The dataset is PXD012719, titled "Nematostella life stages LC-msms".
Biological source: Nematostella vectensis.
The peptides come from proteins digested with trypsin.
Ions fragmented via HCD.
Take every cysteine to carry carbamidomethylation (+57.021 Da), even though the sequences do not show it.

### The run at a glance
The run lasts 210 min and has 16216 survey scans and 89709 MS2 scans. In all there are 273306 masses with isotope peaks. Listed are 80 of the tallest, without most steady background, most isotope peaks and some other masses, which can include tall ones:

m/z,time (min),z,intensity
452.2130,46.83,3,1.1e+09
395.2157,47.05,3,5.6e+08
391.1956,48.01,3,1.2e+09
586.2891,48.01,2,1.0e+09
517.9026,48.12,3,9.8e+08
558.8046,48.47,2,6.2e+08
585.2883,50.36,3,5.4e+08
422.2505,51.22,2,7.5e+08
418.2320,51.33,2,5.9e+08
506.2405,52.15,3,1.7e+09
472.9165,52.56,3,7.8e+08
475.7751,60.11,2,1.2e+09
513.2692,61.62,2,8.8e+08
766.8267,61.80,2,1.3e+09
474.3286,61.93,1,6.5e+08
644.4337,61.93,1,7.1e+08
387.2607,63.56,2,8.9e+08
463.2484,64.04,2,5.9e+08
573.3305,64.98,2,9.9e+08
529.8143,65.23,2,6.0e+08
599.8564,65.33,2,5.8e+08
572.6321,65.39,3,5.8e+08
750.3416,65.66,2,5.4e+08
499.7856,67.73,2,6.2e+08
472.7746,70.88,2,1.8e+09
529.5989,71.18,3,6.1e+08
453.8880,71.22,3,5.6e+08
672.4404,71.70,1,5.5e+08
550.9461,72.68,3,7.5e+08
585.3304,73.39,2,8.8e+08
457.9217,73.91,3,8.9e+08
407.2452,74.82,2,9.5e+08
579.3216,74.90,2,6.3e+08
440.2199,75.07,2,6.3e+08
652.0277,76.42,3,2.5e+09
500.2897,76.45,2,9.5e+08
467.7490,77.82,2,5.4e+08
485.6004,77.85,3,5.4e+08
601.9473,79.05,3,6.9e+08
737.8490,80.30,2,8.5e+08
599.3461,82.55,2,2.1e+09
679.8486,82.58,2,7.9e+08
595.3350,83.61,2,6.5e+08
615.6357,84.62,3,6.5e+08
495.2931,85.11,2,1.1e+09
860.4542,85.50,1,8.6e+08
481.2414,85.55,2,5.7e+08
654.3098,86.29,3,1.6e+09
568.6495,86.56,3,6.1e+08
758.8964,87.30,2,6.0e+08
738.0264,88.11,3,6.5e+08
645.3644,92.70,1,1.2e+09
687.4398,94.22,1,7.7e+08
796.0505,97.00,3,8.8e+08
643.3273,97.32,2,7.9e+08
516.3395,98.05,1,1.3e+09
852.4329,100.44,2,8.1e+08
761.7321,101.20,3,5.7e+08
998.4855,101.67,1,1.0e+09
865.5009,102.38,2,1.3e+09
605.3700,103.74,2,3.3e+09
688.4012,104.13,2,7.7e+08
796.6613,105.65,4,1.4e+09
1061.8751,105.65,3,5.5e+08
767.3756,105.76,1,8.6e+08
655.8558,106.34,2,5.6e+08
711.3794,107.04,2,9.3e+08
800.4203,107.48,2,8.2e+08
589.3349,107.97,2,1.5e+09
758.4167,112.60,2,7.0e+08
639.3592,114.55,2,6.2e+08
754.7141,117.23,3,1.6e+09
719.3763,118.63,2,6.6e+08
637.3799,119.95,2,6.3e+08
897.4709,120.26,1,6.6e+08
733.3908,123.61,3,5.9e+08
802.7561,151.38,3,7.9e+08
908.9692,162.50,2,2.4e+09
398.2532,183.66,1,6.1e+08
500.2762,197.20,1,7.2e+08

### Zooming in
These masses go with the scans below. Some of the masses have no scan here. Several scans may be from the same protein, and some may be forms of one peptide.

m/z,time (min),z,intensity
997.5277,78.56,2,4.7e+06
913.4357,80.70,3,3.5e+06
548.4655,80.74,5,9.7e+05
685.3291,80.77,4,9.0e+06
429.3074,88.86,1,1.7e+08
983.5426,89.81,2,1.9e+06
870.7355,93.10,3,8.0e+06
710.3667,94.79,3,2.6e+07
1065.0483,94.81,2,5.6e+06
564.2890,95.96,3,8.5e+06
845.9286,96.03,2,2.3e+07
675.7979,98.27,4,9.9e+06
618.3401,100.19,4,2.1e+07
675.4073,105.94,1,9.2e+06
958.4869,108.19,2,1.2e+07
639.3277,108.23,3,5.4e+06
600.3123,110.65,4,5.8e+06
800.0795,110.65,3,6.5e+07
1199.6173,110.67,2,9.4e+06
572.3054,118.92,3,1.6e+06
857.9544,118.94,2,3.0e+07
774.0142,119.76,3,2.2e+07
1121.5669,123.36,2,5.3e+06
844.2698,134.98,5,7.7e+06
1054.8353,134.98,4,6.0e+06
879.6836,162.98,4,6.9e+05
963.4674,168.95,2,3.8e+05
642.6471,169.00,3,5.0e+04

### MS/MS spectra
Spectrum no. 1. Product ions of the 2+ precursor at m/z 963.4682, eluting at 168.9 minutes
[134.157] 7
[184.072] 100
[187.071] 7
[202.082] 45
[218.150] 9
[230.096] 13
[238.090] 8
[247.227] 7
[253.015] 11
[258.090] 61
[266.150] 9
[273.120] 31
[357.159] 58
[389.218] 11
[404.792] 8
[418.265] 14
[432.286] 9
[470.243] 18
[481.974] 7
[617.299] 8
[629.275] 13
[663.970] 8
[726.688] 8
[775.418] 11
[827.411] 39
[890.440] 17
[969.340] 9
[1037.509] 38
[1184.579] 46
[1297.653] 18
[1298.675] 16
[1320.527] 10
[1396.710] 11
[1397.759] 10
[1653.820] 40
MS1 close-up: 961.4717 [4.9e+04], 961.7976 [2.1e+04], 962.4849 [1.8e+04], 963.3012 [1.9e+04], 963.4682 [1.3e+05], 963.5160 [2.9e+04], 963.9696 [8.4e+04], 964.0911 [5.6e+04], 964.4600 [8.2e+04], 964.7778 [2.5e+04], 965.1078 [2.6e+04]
Putative IDs:
1. (carb)-SAAPCVLFFDELDSIAK, probability 85%
From: vesicle-fusing ATPase (NEMVEDRAFT_v1g190325, A7SJ61)
Fragment matches: 184.072: b2-H2O, 202.082: b2, 218.150: y2, 230.096: PC-CO internal, 258.090: PC internal, 273.120: b3, 357.159: PCV internal, 418.265: y4, 470.243: PCVL internal, 629.275: b6, 775.418: y7, 827.411: y14²⁺, 890.440: y8, 1037.509: y9, 1184.579: y10, 1297.653: y11, 1396.710: y12, 1653.820: y14

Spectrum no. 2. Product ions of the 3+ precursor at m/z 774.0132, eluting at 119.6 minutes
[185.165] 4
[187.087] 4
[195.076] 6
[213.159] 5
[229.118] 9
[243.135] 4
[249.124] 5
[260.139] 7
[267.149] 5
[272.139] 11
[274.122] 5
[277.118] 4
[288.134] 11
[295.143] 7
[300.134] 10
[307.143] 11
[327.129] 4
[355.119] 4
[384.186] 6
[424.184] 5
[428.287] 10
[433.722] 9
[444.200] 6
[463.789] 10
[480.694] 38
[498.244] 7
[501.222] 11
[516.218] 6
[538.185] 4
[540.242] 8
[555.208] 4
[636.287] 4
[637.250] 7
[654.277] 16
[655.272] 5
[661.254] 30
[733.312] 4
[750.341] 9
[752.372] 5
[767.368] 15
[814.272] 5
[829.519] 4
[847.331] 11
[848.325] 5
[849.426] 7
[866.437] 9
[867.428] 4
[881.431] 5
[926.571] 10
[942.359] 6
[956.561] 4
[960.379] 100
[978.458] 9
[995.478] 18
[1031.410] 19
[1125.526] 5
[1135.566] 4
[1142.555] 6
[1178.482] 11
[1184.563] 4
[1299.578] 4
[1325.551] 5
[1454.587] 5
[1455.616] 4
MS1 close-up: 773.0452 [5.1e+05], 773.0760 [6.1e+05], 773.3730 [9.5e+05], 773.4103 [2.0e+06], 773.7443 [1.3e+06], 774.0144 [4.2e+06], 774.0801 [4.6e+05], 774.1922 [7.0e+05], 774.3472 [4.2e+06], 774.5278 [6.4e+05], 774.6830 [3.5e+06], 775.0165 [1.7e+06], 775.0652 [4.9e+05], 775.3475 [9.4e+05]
Putative IDs:
1. NPDNNVLVEFFAP(ox)WCGHCK, probability 90%
From: protein disulfide-isomerase (NEMVEDRAFT_v1g239368, A7RMG9)
Fragment matches: 185.165: VL-CO internal, 195.076: b2-NH3, 213.159: VL internal, 229.118: VE internal, 249.124: EF-CO internal, 267.149: FF-CO internal, 272.139: P(ox)W-CO internal, 277.118: EF internal, 295.143: FF internal, 300.134: P(ox)W internal, 307.143: y2, 327.129: b3, 355.119: CGH internal, 424.184: EFF internal, 444.200: y3, 480.694: y7²⁺, 501.222: y4, 516.218: y8²⁺, 538.185: b5-NH3, 540.242: PDNNV internal, 555.208: b5, 637.250: b6-NH3, 654.277: b6, 661.254: y5, 750.341: b7-NH3, 767.368: b7, 814.272: P(ox)WCGHC internal, 847.331: y6, 866.437: b8, 960.379: y7, 978.458: b9-NH3, 995.478: b9, 1031.410: y8, 1125.526: b10-NH3, 1142.555: b10, 1178.482: y9, 1325.551: y10, 1454.587: y11

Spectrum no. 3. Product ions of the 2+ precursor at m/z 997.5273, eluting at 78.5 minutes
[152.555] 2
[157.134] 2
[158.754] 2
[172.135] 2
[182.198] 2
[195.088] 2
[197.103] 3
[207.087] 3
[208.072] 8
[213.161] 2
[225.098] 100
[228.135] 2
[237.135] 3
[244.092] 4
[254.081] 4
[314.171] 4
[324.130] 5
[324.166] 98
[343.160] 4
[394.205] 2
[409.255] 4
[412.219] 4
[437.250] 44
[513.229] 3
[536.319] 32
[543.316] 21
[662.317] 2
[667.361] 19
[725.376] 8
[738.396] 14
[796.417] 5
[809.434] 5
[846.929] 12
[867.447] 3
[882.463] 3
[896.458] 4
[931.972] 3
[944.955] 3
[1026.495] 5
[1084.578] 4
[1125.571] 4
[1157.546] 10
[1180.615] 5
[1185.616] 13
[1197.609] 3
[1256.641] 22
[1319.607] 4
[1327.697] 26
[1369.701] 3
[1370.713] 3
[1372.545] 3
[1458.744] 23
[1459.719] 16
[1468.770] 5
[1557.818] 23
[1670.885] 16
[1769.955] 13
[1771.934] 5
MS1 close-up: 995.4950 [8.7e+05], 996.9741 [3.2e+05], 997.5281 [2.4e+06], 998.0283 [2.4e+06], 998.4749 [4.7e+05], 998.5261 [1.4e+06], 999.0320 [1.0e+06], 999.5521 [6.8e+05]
Putative IDs:
1. SHVIVMAATNRPNSVDVAL, probability 99%
From: vesicle-fusing ATPase (NEMVEDRAFT_v1g190325, A7SJ61)
Fragment matches: 197.103: a2, 207.087: b2-H2O, 213.161: VI internal, 225.098: b2, 237.135: HV internal, 314.171: VDV internal, 324.166: b3, 409.255: a4, 437.250: b4, 513.229: PNSVD internal, 536.319: b5, 667.361: b6, 738.396: b7, 796.417: y8-H2O, 809.434: b8, 846.929: b16²⁺, 896.458: b17²⁺, 931.972: b18²⁺, 1084.578: y10, 1180.615: b11, 1185.616: y11, 1256.641: y12, 1327.697: y13, 1458.744: y14, 1557.818: y15, 1670.885: y16, 1769.955: y17

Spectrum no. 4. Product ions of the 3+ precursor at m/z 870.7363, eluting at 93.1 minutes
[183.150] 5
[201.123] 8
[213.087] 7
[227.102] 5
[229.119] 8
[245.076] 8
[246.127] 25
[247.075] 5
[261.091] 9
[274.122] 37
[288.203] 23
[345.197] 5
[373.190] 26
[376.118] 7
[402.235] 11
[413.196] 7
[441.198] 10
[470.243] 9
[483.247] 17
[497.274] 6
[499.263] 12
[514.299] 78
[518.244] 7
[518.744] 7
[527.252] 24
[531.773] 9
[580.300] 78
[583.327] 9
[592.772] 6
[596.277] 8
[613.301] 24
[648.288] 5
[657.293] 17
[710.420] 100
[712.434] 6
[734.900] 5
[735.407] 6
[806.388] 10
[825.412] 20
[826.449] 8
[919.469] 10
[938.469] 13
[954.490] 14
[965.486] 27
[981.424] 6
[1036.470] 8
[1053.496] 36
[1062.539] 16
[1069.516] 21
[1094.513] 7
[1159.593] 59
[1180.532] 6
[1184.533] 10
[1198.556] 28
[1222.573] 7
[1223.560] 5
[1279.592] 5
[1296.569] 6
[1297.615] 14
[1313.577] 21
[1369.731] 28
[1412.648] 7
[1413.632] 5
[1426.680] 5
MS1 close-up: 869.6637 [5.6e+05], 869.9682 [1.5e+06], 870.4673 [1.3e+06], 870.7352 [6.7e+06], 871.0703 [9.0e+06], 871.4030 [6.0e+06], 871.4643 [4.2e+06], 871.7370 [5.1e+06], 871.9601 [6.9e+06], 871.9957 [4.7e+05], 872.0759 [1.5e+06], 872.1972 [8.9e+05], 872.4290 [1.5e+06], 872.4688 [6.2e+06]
Putative IDs:
1. QRVDNPDLDMEVEDEDPVPEIR, probability 99%
From: vesicle-fusing ATPase (NEMVEDRAFT_v1g190325, A7SJ61)
Fragment matches: 201.123: DL-CO internal, 213.087: PD internal, 227.102: PE internal, 229.119: DL internal, 245.076: ED internal, 247.075: DM internal, 261.091: ME internal, 288.203: y2, 376.118: DME internal, 413.196: b7²⁺, 441.198: PDLD internal, 497.274: y4-NH3, 499.263: b4, 514.299: y4, 518.244: b9-H2O²⁺, 518.744: b9-H2O²⁺+i, 527.252: b9²⁺, 592.772: b10²⁺, 596.277: b5-NH3, 613.301: b5, 648.288: b11-H2O²⁺, 657.293: b11²⁺, 710.420: y6, 938.469: b8, 954.490: y8, 1036.470: b9-NH3, 1053.496: b9, 1069.516: y9, 1184.533: b10, 1198.556: y10, 1313.577: b11, 1412.648: b12, 1426.680: y12

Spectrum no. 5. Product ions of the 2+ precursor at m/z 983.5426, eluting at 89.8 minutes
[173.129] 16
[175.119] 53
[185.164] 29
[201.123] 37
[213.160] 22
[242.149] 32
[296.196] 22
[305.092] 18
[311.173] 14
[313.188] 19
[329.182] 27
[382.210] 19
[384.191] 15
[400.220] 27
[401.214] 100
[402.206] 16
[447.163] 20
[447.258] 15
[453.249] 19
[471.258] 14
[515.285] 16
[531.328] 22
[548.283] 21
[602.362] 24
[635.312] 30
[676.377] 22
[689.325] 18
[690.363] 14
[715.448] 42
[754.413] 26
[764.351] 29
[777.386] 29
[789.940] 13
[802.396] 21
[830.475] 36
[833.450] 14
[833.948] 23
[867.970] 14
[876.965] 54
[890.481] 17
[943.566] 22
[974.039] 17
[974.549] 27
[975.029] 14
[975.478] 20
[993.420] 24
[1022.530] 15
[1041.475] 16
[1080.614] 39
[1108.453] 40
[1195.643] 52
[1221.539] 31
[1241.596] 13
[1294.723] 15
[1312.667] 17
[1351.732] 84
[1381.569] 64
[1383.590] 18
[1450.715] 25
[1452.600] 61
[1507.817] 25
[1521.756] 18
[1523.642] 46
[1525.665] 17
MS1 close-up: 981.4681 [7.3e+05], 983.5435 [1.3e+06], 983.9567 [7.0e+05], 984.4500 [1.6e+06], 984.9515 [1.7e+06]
Putative IDs:
1. VISSAGVGVDHIDLAAATIR as its M+1 isotope, probability 99%
From: Uncharacterized protein (NEMVEDRAFT_v1g174268, A7STU0)
Fragment matches: 175.119: y1, 185.164: a2, 213.160: b2, 313.188: GVGV internal, 515.285: b6, 531.328: y5, 602.362: y6, 676.377: y13²⁺, 715.448: y7, 754.413: y15²⁺, 789.940: y16²⁺, 830.475: y8, 833.450: y17²⁺, 833.948: y17²⁺+i, 867.970: y18-H2O²⁺, 876.965: y18²⁺, 943.566: y9, 974.039: prec-H2O²⁺, 974.549: prec-H2O²⁺+i, 1022.530: b11, 1080.614: y10, 1195.643: y11, 1294.723: y12, 1351.732: y13, 1507.817: y15

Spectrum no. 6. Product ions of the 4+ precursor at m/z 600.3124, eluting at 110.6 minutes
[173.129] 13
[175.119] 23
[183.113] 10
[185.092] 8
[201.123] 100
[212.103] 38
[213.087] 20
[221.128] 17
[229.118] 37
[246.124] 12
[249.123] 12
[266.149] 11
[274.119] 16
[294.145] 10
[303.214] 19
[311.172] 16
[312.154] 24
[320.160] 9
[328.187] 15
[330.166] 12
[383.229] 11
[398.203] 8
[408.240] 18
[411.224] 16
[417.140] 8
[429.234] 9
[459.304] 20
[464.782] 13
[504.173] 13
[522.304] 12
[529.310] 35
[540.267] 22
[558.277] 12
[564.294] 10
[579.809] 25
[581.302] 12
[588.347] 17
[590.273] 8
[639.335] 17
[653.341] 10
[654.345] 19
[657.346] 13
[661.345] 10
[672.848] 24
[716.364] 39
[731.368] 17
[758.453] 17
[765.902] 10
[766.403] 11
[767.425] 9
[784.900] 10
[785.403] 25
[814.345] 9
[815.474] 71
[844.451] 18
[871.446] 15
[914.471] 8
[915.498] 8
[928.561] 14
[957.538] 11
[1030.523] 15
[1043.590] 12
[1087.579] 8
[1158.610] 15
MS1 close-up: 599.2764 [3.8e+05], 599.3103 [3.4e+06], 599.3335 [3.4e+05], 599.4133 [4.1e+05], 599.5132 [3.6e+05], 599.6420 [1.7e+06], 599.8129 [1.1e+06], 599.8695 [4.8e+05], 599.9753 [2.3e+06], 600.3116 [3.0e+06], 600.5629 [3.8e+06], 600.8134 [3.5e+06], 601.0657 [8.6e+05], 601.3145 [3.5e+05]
Putative IDs:
1. ETVVEVPNVSWDDIGGLEGVKR, probability 99%
From: vesicle-fusing ATPase (NEMVEDRAFT_v1g190325, A7SJ61)
Fragment matches: 173.129: TV-CO internal, 175.119: y1, 183.113: TV-H2O internal, 201.123: TV internal, 212.103: PN internal, 213.087: b2-H2O, 246.124: SW-CO internal, 274.119: SW internal, 303.214: y2, 311.172: VPN internal, 312.154: b3-H2O, 328.187: VVE internal, 330.166: b3, 398.203: PNVS internal, 408.240: y8²⁺, 411.224: b4-H2O, 417.140: WDD internal, 429.234: b4, 459.304: y4, 464.782: y9²⁺, 504.173: SWDD internal, 540.267: b5-H2O, 558.277: b5, 579.809: y11²⁺, 581.302: y16³⁺, 588.347: y5, 639.335: b6-H2O, 657.346: b6, 672.848: y12²⁺, 716.364: y13²⁺, 758.453: y7, 765.902: y14²⁺, 766.403: y14²⁺+i, 815.474: y8, 871.446: y16²⁺, 928.561: y9, 1043.590: y10, 1158.610: y11
Probable second peptide in the scan: DITFAYEILSDPEKR/3 at m/z 599.64, with 229.118: b2, 529.310: y4, 731.368: y6, 844.451: y7, 957.538: y8

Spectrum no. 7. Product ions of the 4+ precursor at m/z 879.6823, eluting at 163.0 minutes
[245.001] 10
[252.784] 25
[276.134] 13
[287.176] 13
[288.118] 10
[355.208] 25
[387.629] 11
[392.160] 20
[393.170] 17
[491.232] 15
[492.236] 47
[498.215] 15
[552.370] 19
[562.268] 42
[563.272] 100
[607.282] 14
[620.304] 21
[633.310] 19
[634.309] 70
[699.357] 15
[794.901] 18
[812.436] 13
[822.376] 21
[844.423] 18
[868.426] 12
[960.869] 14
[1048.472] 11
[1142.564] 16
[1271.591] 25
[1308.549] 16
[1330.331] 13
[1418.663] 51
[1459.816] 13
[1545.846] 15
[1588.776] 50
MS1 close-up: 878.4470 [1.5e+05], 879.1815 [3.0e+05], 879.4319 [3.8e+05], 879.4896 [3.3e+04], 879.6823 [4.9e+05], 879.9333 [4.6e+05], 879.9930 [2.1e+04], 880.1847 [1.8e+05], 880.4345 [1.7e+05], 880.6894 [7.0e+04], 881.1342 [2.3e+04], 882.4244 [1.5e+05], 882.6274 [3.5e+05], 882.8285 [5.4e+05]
Putative IDs: none found

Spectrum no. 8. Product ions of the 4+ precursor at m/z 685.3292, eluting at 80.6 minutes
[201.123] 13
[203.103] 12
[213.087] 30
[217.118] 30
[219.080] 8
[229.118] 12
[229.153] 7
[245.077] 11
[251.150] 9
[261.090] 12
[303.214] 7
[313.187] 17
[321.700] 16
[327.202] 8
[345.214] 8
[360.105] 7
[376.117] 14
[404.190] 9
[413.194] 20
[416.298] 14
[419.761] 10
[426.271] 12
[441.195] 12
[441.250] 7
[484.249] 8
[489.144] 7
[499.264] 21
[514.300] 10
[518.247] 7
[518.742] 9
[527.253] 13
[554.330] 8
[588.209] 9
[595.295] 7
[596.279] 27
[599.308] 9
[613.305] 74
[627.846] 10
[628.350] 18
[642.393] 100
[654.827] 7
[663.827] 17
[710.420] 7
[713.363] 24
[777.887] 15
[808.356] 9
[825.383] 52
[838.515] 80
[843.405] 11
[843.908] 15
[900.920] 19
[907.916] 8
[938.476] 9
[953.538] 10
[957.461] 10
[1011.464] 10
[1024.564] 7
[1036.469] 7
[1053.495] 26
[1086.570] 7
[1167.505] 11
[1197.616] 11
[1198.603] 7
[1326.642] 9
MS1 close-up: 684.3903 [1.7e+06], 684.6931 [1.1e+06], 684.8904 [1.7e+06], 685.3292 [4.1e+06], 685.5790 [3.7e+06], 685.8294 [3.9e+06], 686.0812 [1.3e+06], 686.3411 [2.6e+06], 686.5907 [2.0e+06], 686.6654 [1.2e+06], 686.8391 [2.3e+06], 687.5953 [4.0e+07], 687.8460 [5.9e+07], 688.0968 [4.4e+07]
Against scan 4, this peptide measures about 128.10 Da heavier. Recurring here: that scan's b4, b5, b7²⁺, b8, b9 and b9²⁺. Shifted by that mass: scan 4's y2 to 416.298 (y3 here), y4 to 642.393 (y5 here), y6 to 838.515 (y7 here), y9 to 1197.616 (y10 here), y10 to 1326.642 (y11 here).
Putative IDs:
1. QRVDNPDLDMEVEDEDPVPEIRK, probability 99%
From: vesicle-fusing ATPase (NEMVEDRAFT_v1g190325, A7SJ61)
Fragment matches: 201.123: DL-CO internal, 213.087: PD internal, 229.118: DL internal, 245.077: ED internal, 261.090: ME internal, 303.214: y2, 313.187: y5-NH3²⁺, 321.700: y5²⁺, 360.105: DED internal, 376.117: DME internal, 404.190: b7-H2O²⁺, 413.194: b7²⁺, 416.298: y3, 419.761: y7²⁺, 441.195: PDLD internal, 489.144: EDED internal, 499.264: b4, 518.247: b9-H2O²⁺, 518.742: b9-NH3²⁺, 527.253: b9²⁺, 595.295: b5-H2O, 596.279: b5-NH3, 599.308: y10²⁺, 613.305: b5, 642.393: y5, 654.827: y11-H2O²⁺, 663.827: y11²⁺, 713.363: y12²⁺, 777.887: y13²⁺, 808.356: b7-NH3, 825.383: b7, 838.515: y7, 843.405: y14²⁺, 843.908: y14²⁺+i, 900.920: y15²⁺, 938.476: b8, 953.538: y8, 957.461: y16²⁺, 1036.469: b9-NH3, 1053.495: b9, 1167.505: b10-NH3, 1197.616: y10, 1326.642: y11

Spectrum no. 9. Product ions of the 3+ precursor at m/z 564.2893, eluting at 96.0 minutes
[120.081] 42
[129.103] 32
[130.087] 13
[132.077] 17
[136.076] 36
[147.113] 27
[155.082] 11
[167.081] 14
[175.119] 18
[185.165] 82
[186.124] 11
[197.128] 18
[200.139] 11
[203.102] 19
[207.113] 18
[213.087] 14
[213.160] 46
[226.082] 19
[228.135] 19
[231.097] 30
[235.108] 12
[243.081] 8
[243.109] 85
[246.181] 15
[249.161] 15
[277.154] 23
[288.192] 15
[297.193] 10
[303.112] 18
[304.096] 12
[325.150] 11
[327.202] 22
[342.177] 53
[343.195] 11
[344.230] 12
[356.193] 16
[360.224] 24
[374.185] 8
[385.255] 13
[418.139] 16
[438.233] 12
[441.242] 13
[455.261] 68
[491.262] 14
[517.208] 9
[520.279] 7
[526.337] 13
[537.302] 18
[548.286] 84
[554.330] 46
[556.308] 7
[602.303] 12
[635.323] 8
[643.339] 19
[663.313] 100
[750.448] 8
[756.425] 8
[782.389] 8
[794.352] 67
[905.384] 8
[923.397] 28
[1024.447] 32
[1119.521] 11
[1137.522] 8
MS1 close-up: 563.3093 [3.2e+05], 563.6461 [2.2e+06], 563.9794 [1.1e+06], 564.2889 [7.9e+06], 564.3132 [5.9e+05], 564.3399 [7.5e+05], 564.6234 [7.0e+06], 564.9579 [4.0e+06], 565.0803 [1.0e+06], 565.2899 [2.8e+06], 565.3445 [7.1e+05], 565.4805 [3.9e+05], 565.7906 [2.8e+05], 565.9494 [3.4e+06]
Putative IDs:
1. VINQVLTEMDGMNVK, probability 99%
From: vesicle-fusing ATPase (NEMVEDRAFT_v1g190325, A7SJ61)
Fragment matches: 129.103: y1-H2O, 130.087: y1-NH3, 147.113: y1, 185.165: a2, 200.139: IN-CO internal, 203.102: TE-CO internal, 213.087: TE-H2O internal, 213.160: b2, 228.135: IN internal, 231.097: TE internal, 243.109: NQ internal, 246.181: y2, 303.112: GMN internal, 304.096: MDG internal, 327.202: b3, 342.177: NQV internal, 343.195: y3-NH3, 356.193: INQ internal, 360.224: y3, 418.139: DGMN internal, 438.233: b4-NH3, 455.261: b4, 491.262: y4, 526.337: a5, 537.302: b5-NH3, 548.286: y5, 554.330: b5, 663.313: y6, 750.448: b7-H2O, 794.352: y7, 905.384: y8-H2O, 923.397: y8, 1024.447: y9, 1119.521: y10-H2O, 1137.522: y10

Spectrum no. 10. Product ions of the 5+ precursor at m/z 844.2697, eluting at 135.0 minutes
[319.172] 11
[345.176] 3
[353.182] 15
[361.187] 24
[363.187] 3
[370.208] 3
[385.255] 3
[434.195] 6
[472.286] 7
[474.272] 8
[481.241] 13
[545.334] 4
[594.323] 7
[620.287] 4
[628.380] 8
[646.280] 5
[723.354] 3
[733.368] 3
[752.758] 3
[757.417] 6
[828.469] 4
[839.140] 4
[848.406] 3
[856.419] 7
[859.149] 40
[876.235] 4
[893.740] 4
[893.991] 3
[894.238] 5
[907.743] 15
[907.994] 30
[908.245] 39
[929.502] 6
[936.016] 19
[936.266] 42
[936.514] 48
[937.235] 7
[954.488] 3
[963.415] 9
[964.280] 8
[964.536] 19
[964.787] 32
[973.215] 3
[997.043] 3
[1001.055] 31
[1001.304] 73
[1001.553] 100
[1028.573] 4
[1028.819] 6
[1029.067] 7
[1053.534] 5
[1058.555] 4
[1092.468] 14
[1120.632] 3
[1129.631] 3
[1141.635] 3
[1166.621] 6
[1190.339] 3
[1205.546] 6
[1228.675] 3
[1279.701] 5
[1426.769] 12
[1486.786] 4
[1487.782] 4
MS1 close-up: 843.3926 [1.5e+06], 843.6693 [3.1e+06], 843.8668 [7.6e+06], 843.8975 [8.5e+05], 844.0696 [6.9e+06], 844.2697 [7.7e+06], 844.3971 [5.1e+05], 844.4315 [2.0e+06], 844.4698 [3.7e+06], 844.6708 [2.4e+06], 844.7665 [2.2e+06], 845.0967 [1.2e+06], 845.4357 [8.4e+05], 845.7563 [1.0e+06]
Putative IDs:
1. NVFIIGATNRPDIIDPAILRPGRLDQLIYIPLPDDGSR as its M+3 isotope, probability 55%
From: vesicle-fusing ATPase (NEMVEDRAFT_v1g190325, A7SJ61), if the peptide is right
Fragment matches: 319.172: y3, 361.187: b3, 434.195: y4, 474.272: b4, 646.280: y6, 856.419: y8, 859.149: y23³⁺, 1166.621: b11-NH3, 1190.339: b32³⁺, 1279.701: y23-NH3²⁺, 1486.786: y13, 1487.782: y13+i

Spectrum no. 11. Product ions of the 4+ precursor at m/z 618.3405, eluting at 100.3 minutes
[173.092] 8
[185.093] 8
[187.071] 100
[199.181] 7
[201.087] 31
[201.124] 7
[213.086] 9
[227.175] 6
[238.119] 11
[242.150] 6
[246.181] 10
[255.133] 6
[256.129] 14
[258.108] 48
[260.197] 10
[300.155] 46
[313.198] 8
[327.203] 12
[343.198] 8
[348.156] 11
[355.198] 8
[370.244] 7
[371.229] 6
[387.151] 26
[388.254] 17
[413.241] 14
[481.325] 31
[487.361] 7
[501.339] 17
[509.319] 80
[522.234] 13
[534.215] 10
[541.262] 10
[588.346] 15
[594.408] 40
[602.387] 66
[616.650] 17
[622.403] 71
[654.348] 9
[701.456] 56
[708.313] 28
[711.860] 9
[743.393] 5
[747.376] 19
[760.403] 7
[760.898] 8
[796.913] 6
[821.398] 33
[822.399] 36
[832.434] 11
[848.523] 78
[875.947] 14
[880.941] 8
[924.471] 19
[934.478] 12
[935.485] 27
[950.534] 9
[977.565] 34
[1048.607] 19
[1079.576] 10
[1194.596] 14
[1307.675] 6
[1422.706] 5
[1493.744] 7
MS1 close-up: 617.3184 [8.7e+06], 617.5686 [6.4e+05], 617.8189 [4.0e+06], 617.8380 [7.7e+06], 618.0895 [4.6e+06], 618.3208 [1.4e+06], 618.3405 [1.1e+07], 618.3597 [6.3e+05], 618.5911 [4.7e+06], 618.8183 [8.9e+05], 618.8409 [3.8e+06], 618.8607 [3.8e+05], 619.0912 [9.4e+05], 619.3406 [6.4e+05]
Putative IDs:
1. GRVPVIPSAVADLDESNFDKIVK as its M+1 isotope, probability 99%
From: protein disulfide-isomerase (NEMVEDRAFT_v1g239368, A7RMG9)
Fragment matches: 238.119: PSA-H2O internal, 242.150: AVA internal, 246.181: y2, 256.129: PSA internal, 300.155: ADL internal, 313.198: b3, 355.198: PSAV internal, 481.325: a5, 487.361: y4, 509.319: b5, 541.262: PSAVAD internal, 594.408: a6, 602.387: y5, 616.650: y17³⁺, 622.403: b6, 654.348: y11²⁺, 711.860: y12²⁺, 747.376: y13²⁺, 760.403: b15²⁺, 760.898: b15²⁺+i, 796.913: y14²⁺, 832.434: y15²⁺, 875.947: y16²⁺, 924.471: y17²⁺, 934.478: b18²⁺, 950.534: y8, 1079.576: y9, 1194.596: y10, 1307.675: y11, 1422.706: y12, 1493.744: y13

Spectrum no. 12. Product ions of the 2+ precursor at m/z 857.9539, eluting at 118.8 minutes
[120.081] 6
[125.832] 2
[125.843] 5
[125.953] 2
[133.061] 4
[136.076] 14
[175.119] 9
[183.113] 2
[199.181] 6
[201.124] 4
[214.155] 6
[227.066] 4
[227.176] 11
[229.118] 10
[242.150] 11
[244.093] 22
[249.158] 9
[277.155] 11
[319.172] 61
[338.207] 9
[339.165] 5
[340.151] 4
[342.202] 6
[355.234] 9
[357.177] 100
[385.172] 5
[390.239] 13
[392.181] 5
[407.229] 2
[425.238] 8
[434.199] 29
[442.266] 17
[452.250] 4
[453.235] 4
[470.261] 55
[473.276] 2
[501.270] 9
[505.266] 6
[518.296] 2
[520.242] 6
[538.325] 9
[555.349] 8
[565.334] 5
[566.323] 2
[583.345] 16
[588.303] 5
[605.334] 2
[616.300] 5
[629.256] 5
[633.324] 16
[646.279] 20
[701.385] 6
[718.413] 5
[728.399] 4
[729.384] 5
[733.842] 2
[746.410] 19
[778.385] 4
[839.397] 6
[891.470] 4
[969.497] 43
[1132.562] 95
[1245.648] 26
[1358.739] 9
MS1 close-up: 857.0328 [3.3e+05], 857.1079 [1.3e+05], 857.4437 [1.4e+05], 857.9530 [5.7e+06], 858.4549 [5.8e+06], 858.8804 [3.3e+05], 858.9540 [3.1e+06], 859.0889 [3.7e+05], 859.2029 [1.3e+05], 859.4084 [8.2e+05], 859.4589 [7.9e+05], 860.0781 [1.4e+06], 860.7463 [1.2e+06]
Putative IDs:
1. LDQLIYIPLPDDGSR, probability 99%
From: vesicle-fusing ATPase (NEMVEDRAFT_v1g190325, A7SJ61)
Fragment matches: 136.076: imm. Y, 175.119: y1, 199.181: LI-CO internal, 201.124: a2, 214.155: QL-CO internal, 227.176: LI internal, 229.118: b2, 242.150: QL internal, 244.093: DQ internal, 249.158: IY-CO internal, 277.155: IY internal, 319.172: y3, 339.165: b3-H2O, 340.151: b3-NH3, 355.234: QLI internal, 357.177: b3, 390.239: LIY internal, 434.199: y4, 442.266: a4, 452.250: b4-H2O, 453.235: b4-NH3, 470.261: b4, 518.296: QLIY internal, 555.349: a5, 565.334: b5-H2O, 566.323: b5-NH3, 583.345: b5, 629.256: y6-NH3, 646.279: y6, 718.413: a6, 728.399: b6-H2O, 729.384: b6-NH3, 746.410: b6, 839.397: y8-NH3, 969.497: y9, 1132.562: y10, 1245.648: y11, 1358.739: y12

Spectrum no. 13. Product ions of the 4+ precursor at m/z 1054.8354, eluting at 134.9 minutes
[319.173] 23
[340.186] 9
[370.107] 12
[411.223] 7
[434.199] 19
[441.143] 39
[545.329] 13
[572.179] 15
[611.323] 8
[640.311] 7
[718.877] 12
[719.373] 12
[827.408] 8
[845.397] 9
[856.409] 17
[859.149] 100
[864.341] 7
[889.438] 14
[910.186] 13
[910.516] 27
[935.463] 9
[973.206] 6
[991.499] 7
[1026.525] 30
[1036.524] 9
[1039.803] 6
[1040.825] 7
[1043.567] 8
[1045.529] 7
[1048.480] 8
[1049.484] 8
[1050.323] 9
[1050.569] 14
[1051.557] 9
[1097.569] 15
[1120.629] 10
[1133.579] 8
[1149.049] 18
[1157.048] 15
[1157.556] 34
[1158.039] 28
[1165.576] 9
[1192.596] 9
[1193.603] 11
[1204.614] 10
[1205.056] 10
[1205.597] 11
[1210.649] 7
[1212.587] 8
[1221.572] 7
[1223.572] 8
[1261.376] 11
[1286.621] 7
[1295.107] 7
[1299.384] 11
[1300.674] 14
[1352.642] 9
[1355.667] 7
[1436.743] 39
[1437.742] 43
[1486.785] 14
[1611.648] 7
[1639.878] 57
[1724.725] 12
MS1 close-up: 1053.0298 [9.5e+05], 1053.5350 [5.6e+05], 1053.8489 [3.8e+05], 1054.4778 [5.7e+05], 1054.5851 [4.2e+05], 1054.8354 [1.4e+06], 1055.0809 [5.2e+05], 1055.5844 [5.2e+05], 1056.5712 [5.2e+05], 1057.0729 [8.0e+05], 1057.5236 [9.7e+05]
Putative IDs:
1. NVFIIGATNRPDIIDPAILRPGRLDQLIYIPLPDDGSR as its M+2 isotope, probability 60%
From: vesicle-fusing ATPase (NEMVEDRAFT_v1g190325, A7SJ61), if the peptide is right
Fragment matches: 319.173: y3, 434.199: y4, 856.409: y8, 859.149: y23³⁺, 910.186: b25³⁺, 910.516: b25³⁺+i, 1043.567: y28³⁺, 1299.384: b35³⁺, 1486.785: y13, 1639.878: b15

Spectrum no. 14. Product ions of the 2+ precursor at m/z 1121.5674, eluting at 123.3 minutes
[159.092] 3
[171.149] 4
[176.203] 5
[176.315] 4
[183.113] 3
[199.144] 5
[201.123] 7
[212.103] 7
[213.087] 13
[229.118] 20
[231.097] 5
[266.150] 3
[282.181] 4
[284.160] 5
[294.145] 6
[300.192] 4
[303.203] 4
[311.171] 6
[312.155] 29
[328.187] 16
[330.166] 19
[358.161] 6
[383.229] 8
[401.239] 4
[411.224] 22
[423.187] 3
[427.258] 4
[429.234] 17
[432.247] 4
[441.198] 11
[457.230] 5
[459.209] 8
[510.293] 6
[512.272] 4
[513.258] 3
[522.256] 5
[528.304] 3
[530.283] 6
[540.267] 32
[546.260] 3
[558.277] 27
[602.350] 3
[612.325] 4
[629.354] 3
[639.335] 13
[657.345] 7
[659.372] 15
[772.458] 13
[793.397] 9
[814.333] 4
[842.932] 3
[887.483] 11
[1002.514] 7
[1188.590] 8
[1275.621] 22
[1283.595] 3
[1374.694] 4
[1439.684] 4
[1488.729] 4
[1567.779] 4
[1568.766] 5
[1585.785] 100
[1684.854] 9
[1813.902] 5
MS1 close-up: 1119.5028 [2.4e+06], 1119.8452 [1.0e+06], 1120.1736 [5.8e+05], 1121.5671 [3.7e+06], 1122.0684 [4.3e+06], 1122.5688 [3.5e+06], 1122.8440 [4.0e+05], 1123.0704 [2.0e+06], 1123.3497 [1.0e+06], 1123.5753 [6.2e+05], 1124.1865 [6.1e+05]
Compared with scan 6, this peptide measures about 156.10 Da lighter. Recurring here: scan 6's b3, b4, b5 and b6. Shifted by that mass: that scan's y4 to 303.203 (y3 here), y5 to 432.247 (y4 here), y7 to 602.350 (y6 here), y8 to 659.372 (y7 here), y9 to 772.458 (y8 here).
Putative IDs:
1. ETVVEVPNVSWDDIGGLEGVK, probability 99%
From: vesicle-fusing ATPase (NEMVEDRAFT_v1g190325, A7SJ61)
Fragment matches: 159.092: imm. W, 171.149: VV-CO internal, 183.113: TV-H2O internal, 199.144: VV internal, 201.123: TV internal, 212.103: PN internal, 213.087: b2-H2O, 229.118: VE internal, 231.097: b2, 282.181: TVV-H2O internal, 300.192: TVV internal, 303.203: y3, 311.171: VPN internal, 312.155: b3-H2O, 328.187: VVE internal, 330.166: b3, 401.239: a4, 411.224: b4-H2O, 427.258: VVEV internal, 429.234: b4, 432.247: y4, 528.304: y5-NH3, 530.283: a5, 540.267: b5-H2O, 558.277: b5, 602.350: y6, 629.354: a6, 639.335: b6-H2O, 657.345: b6, 659.372: y7, 772.458: y8, 793.397: y15²⁺, 842.932: y16²⁺, 887.483: y9, 1002.514: y10, 1188.590: y11, 1275.621: y12, 1374.694: y13, 1488.729: y14, 1567.779: y15-H2O, 1568.766: y15-NH3, 1585.785: y15, 1684.854: y16, 1813.902: y17

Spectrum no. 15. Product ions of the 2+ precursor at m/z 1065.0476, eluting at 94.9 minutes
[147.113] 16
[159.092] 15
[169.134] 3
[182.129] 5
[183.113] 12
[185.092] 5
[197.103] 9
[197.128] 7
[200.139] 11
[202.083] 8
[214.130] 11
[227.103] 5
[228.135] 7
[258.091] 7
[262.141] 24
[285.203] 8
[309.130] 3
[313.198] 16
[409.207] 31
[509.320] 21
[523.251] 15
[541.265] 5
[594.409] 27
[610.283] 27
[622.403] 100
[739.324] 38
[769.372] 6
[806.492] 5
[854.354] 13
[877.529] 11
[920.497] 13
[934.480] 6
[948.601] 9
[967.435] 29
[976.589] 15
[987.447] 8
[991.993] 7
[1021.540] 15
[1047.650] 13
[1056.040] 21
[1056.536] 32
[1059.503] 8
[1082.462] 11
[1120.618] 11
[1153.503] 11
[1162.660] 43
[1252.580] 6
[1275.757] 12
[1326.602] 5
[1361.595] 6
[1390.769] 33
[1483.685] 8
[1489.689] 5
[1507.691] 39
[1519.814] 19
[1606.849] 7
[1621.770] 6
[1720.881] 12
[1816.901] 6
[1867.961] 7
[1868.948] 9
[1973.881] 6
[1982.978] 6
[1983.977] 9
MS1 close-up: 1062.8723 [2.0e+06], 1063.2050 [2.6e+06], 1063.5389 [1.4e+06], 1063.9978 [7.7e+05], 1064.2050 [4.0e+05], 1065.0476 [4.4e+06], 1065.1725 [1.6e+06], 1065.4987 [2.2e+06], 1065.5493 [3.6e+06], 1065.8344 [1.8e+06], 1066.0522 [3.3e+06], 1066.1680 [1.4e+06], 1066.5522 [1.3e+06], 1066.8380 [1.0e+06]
Putative IDs:
1. GRVPVIPSAVADLDESNFDK, probability 99%
From: protein disulfide-isomerase (NEMVEDRAFT_v1g239368, A7RMG9)
Fragment matches: 147.113: y1, 169.134: VP-CO internal, 185.092: PS internal, 197.103: b2-NH3, 197.128: VP internal, 202.083: SN internal, 214.130: b2, 262.141: y2, 285.203: a3, 313.198: b3, 409.207: y3, 509.320: b5, 523.251: y4, 541.265: PSAVAD internal, 594.409: a6, 610.283: y5, 622.403: b6, 739.324: y6, 806.492: b8, 854.354: y7, 877.529: b9, 934.480: b18²⁺, 948.601: a10, 967.435: y8, 976.589: b10, 991.993: b19²⁺, 1056.040: prec-H2O²⁺, 1056.536: prec-NH3²⁺, 1082.462: y9, 1153.503: y10, 1162.660: b12, 1252.580: y11, 1275.757: b13, 1390.769: b14, 1489.689: y14-H2O, 1507.691: y14, 1519.814: b15, 1606.849: b16, 1720.881: b17, 1816.901: y17, 1867.961: b18, 1982.978: b19, 1983.977: b19+i

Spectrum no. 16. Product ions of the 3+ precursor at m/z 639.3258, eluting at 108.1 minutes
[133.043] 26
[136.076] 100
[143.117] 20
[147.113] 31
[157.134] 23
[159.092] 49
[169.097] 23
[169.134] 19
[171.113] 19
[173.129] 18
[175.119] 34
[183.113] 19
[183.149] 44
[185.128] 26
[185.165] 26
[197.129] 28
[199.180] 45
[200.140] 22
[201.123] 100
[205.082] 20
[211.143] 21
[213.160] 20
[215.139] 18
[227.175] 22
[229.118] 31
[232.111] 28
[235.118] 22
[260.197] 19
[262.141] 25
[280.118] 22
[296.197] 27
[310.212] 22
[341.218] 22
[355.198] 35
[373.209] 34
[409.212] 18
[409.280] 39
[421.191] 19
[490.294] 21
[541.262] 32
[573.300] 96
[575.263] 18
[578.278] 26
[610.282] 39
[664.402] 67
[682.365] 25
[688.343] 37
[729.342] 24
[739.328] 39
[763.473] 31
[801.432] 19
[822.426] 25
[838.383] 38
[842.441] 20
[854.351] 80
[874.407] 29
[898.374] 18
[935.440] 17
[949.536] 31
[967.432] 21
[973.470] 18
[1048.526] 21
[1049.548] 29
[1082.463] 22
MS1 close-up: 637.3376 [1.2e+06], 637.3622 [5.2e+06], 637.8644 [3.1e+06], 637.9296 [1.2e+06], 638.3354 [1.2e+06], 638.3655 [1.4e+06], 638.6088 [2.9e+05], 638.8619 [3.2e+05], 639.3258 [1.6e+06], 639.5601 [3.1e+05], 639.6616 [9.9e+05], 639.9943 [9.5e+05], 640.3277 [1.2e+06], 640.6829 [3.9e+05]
Relative to scan 15, the neutral mass is about 213.13 Da lighter. The peaks in common include that scan's y1, y2, y3, y5, y6, y7, y8 and y9. Shifted by that mass: scan 15's b5 to 296.197 (b3 here), b6 to 409.280 (b4 here), b9 to 664.402 (b7 here), b10 to 763.473 (b8 here), b12 to 949.536 (b10 here).
Putative IDs:
1. VPVIPSAVADLDESNFDK, probability 99%
From: protein disulfide-isomerase (NEMVEDRAFT_v1g239368, A7RMG9)
Fragment matches: 147.113: y1, 169.134: a2, 197.129: b2, 262.141: y2, 296.197: b3, 310.212: PVI internal, 355.198: PSAV internal, 409.212: y3, 409.280: b4, 541.262: PSAVAD internal, 610.282: y5, 664.402: b7, 739.328: y6, 763.473: b8, 854.351: y7, 949.536: b10, 967.432: y8, 1082.463: y9

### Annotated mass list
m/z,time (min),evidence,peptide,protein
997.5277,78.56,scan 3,SHVIVMAATNRPNSVDVAL,vesicle-fusing ATPase (A7SJ61)
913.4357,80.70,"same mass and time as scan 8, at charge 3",QRVDNPDLDMEVEDEDPVPEIRK,vesicle-fusing ATPase (A7SJ61)
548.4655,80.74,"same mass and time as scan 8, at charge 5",QRVDNPDLDMEVEDEDPVPEIRK,vesicle-fusing ATPase (A7SJ61)
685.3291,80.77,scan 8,QRVDNPDLDMEVEDEDPVPEIRK,vesicle-fusing ATPase (A7SJ61)
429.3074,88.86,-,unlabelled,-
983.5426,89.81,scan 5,VISSAGVGVDHIDLAAATIR as its M+1 isotope,Uncharacterized protein (A7STU0)
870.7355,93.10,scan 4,QRVDNPDLDMEVEDEDPVPEIR,vesicle-fusing ATPase (A7SJ61)
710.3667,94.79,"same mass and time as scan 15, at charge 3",GRVPVIPSAVADLDESNFDK,protein disulfide-isomerase (A7RMG9)
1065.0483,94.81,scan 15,GRVPVIPSAVADLDESNFDK,protein disulfide-isomerase (A7RMG9)
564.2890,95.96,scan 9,VINQVLTEMDGMNVK,vesicle-fusing ATPase (A7SJ61)
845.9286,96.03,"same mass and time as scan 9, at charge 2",VINQVLTEMDGMNVK,vesicle-fusing ATPase (A7SJ61)
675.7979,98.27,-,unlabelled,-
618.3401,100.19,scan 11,GRVPVIPSAVADLDESNFDKIVK as its M+1 isotope,protein disulfide-isomerase (A7RMG9)
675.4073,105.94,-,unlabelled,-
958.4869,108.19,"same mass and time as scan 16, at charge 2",VPVIPSAVADLDESNFDK,protein disulfide-isomerase (A7RMG9)
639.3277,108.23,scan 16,VPVIPSAVADLDESNFDK,protein disulfide-isomerase (A7RMG9)
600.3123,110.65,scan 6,ETVVEVPNVSWDDIGGLEGVKR,vesicle-fusing ATPase (A7SJ61)
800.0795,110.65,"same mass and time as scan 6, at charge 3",ETVVEVPNVSWDDIGGLEGVKR,vesicle-fusing ATPase (A7SJ61)
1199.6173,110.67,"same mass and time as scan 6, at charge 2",ETVVEVPNVSWDDIGGLEGVKR,vesicle-fusing ATPase (A7SJ61)
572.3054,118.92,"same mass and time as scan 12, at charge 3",LDQLIYIPLPDDGSR,vesicle-fusing ATPase (A7SJ61)
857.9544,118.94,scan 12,LDQLIYIPLPDDGSR,vesicle-fusing ATPase (A7SJ61)
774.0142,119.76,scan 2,NPDNNVLVEFFAP(ox)WCGHCK,protein disulfide-isomerase (A7RMG9)
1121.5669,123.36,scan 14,ETVVEVPNVSWDDIGGLEGVK,vesicle-fusing ATPase (A7SJ61)
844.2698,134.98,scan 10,NVFIIGATNRPDIIDPAILRPGRLDQLIYIPLPDDGSR as its M+3 isotope (uncertain),"vesicle-fusing ATPase (A7SJ61), if the peptide is right"
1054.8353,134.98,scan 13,NVFIIGATNRPDIIDPAILRPGRLDQLIYIPLPDDGSR as its M+2 isotope (uncertain),"vesicle-fusing ATPase (A7SJ61), if the peptide is right"
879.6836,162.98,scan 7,unlabelled,-
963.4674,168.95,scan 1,(carb)-SAAPCVLFFDELDSIAK,vesicle-fusing ATPase (A7SJ61)
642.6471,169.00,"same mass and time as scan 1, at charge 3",(carb)-SAAPCVLFFDELDSIAK,vesicle-fusing ATPase (A7SJ61)

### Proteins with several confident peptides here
- Scans 1, 3, 4, 6, 8, 9, 12 and 14: 8 peptides of vesicle-fusing ATPase (NEMVEDRAFT_v1g190325, A7SJ61). These scans cover residues 334-352, 461-482, 563-579, 595-609, 634-648 and 707-729 of its 807 residues. Scans 10 and 13 may belong here too.
- Scans 2, 11, 15 and 16: 4 peptides of protein disulfide-isomerase (NEMVEDRAFT_v1g239368, A7RMG9). These scans cover residues 133-174 of its 363 residues.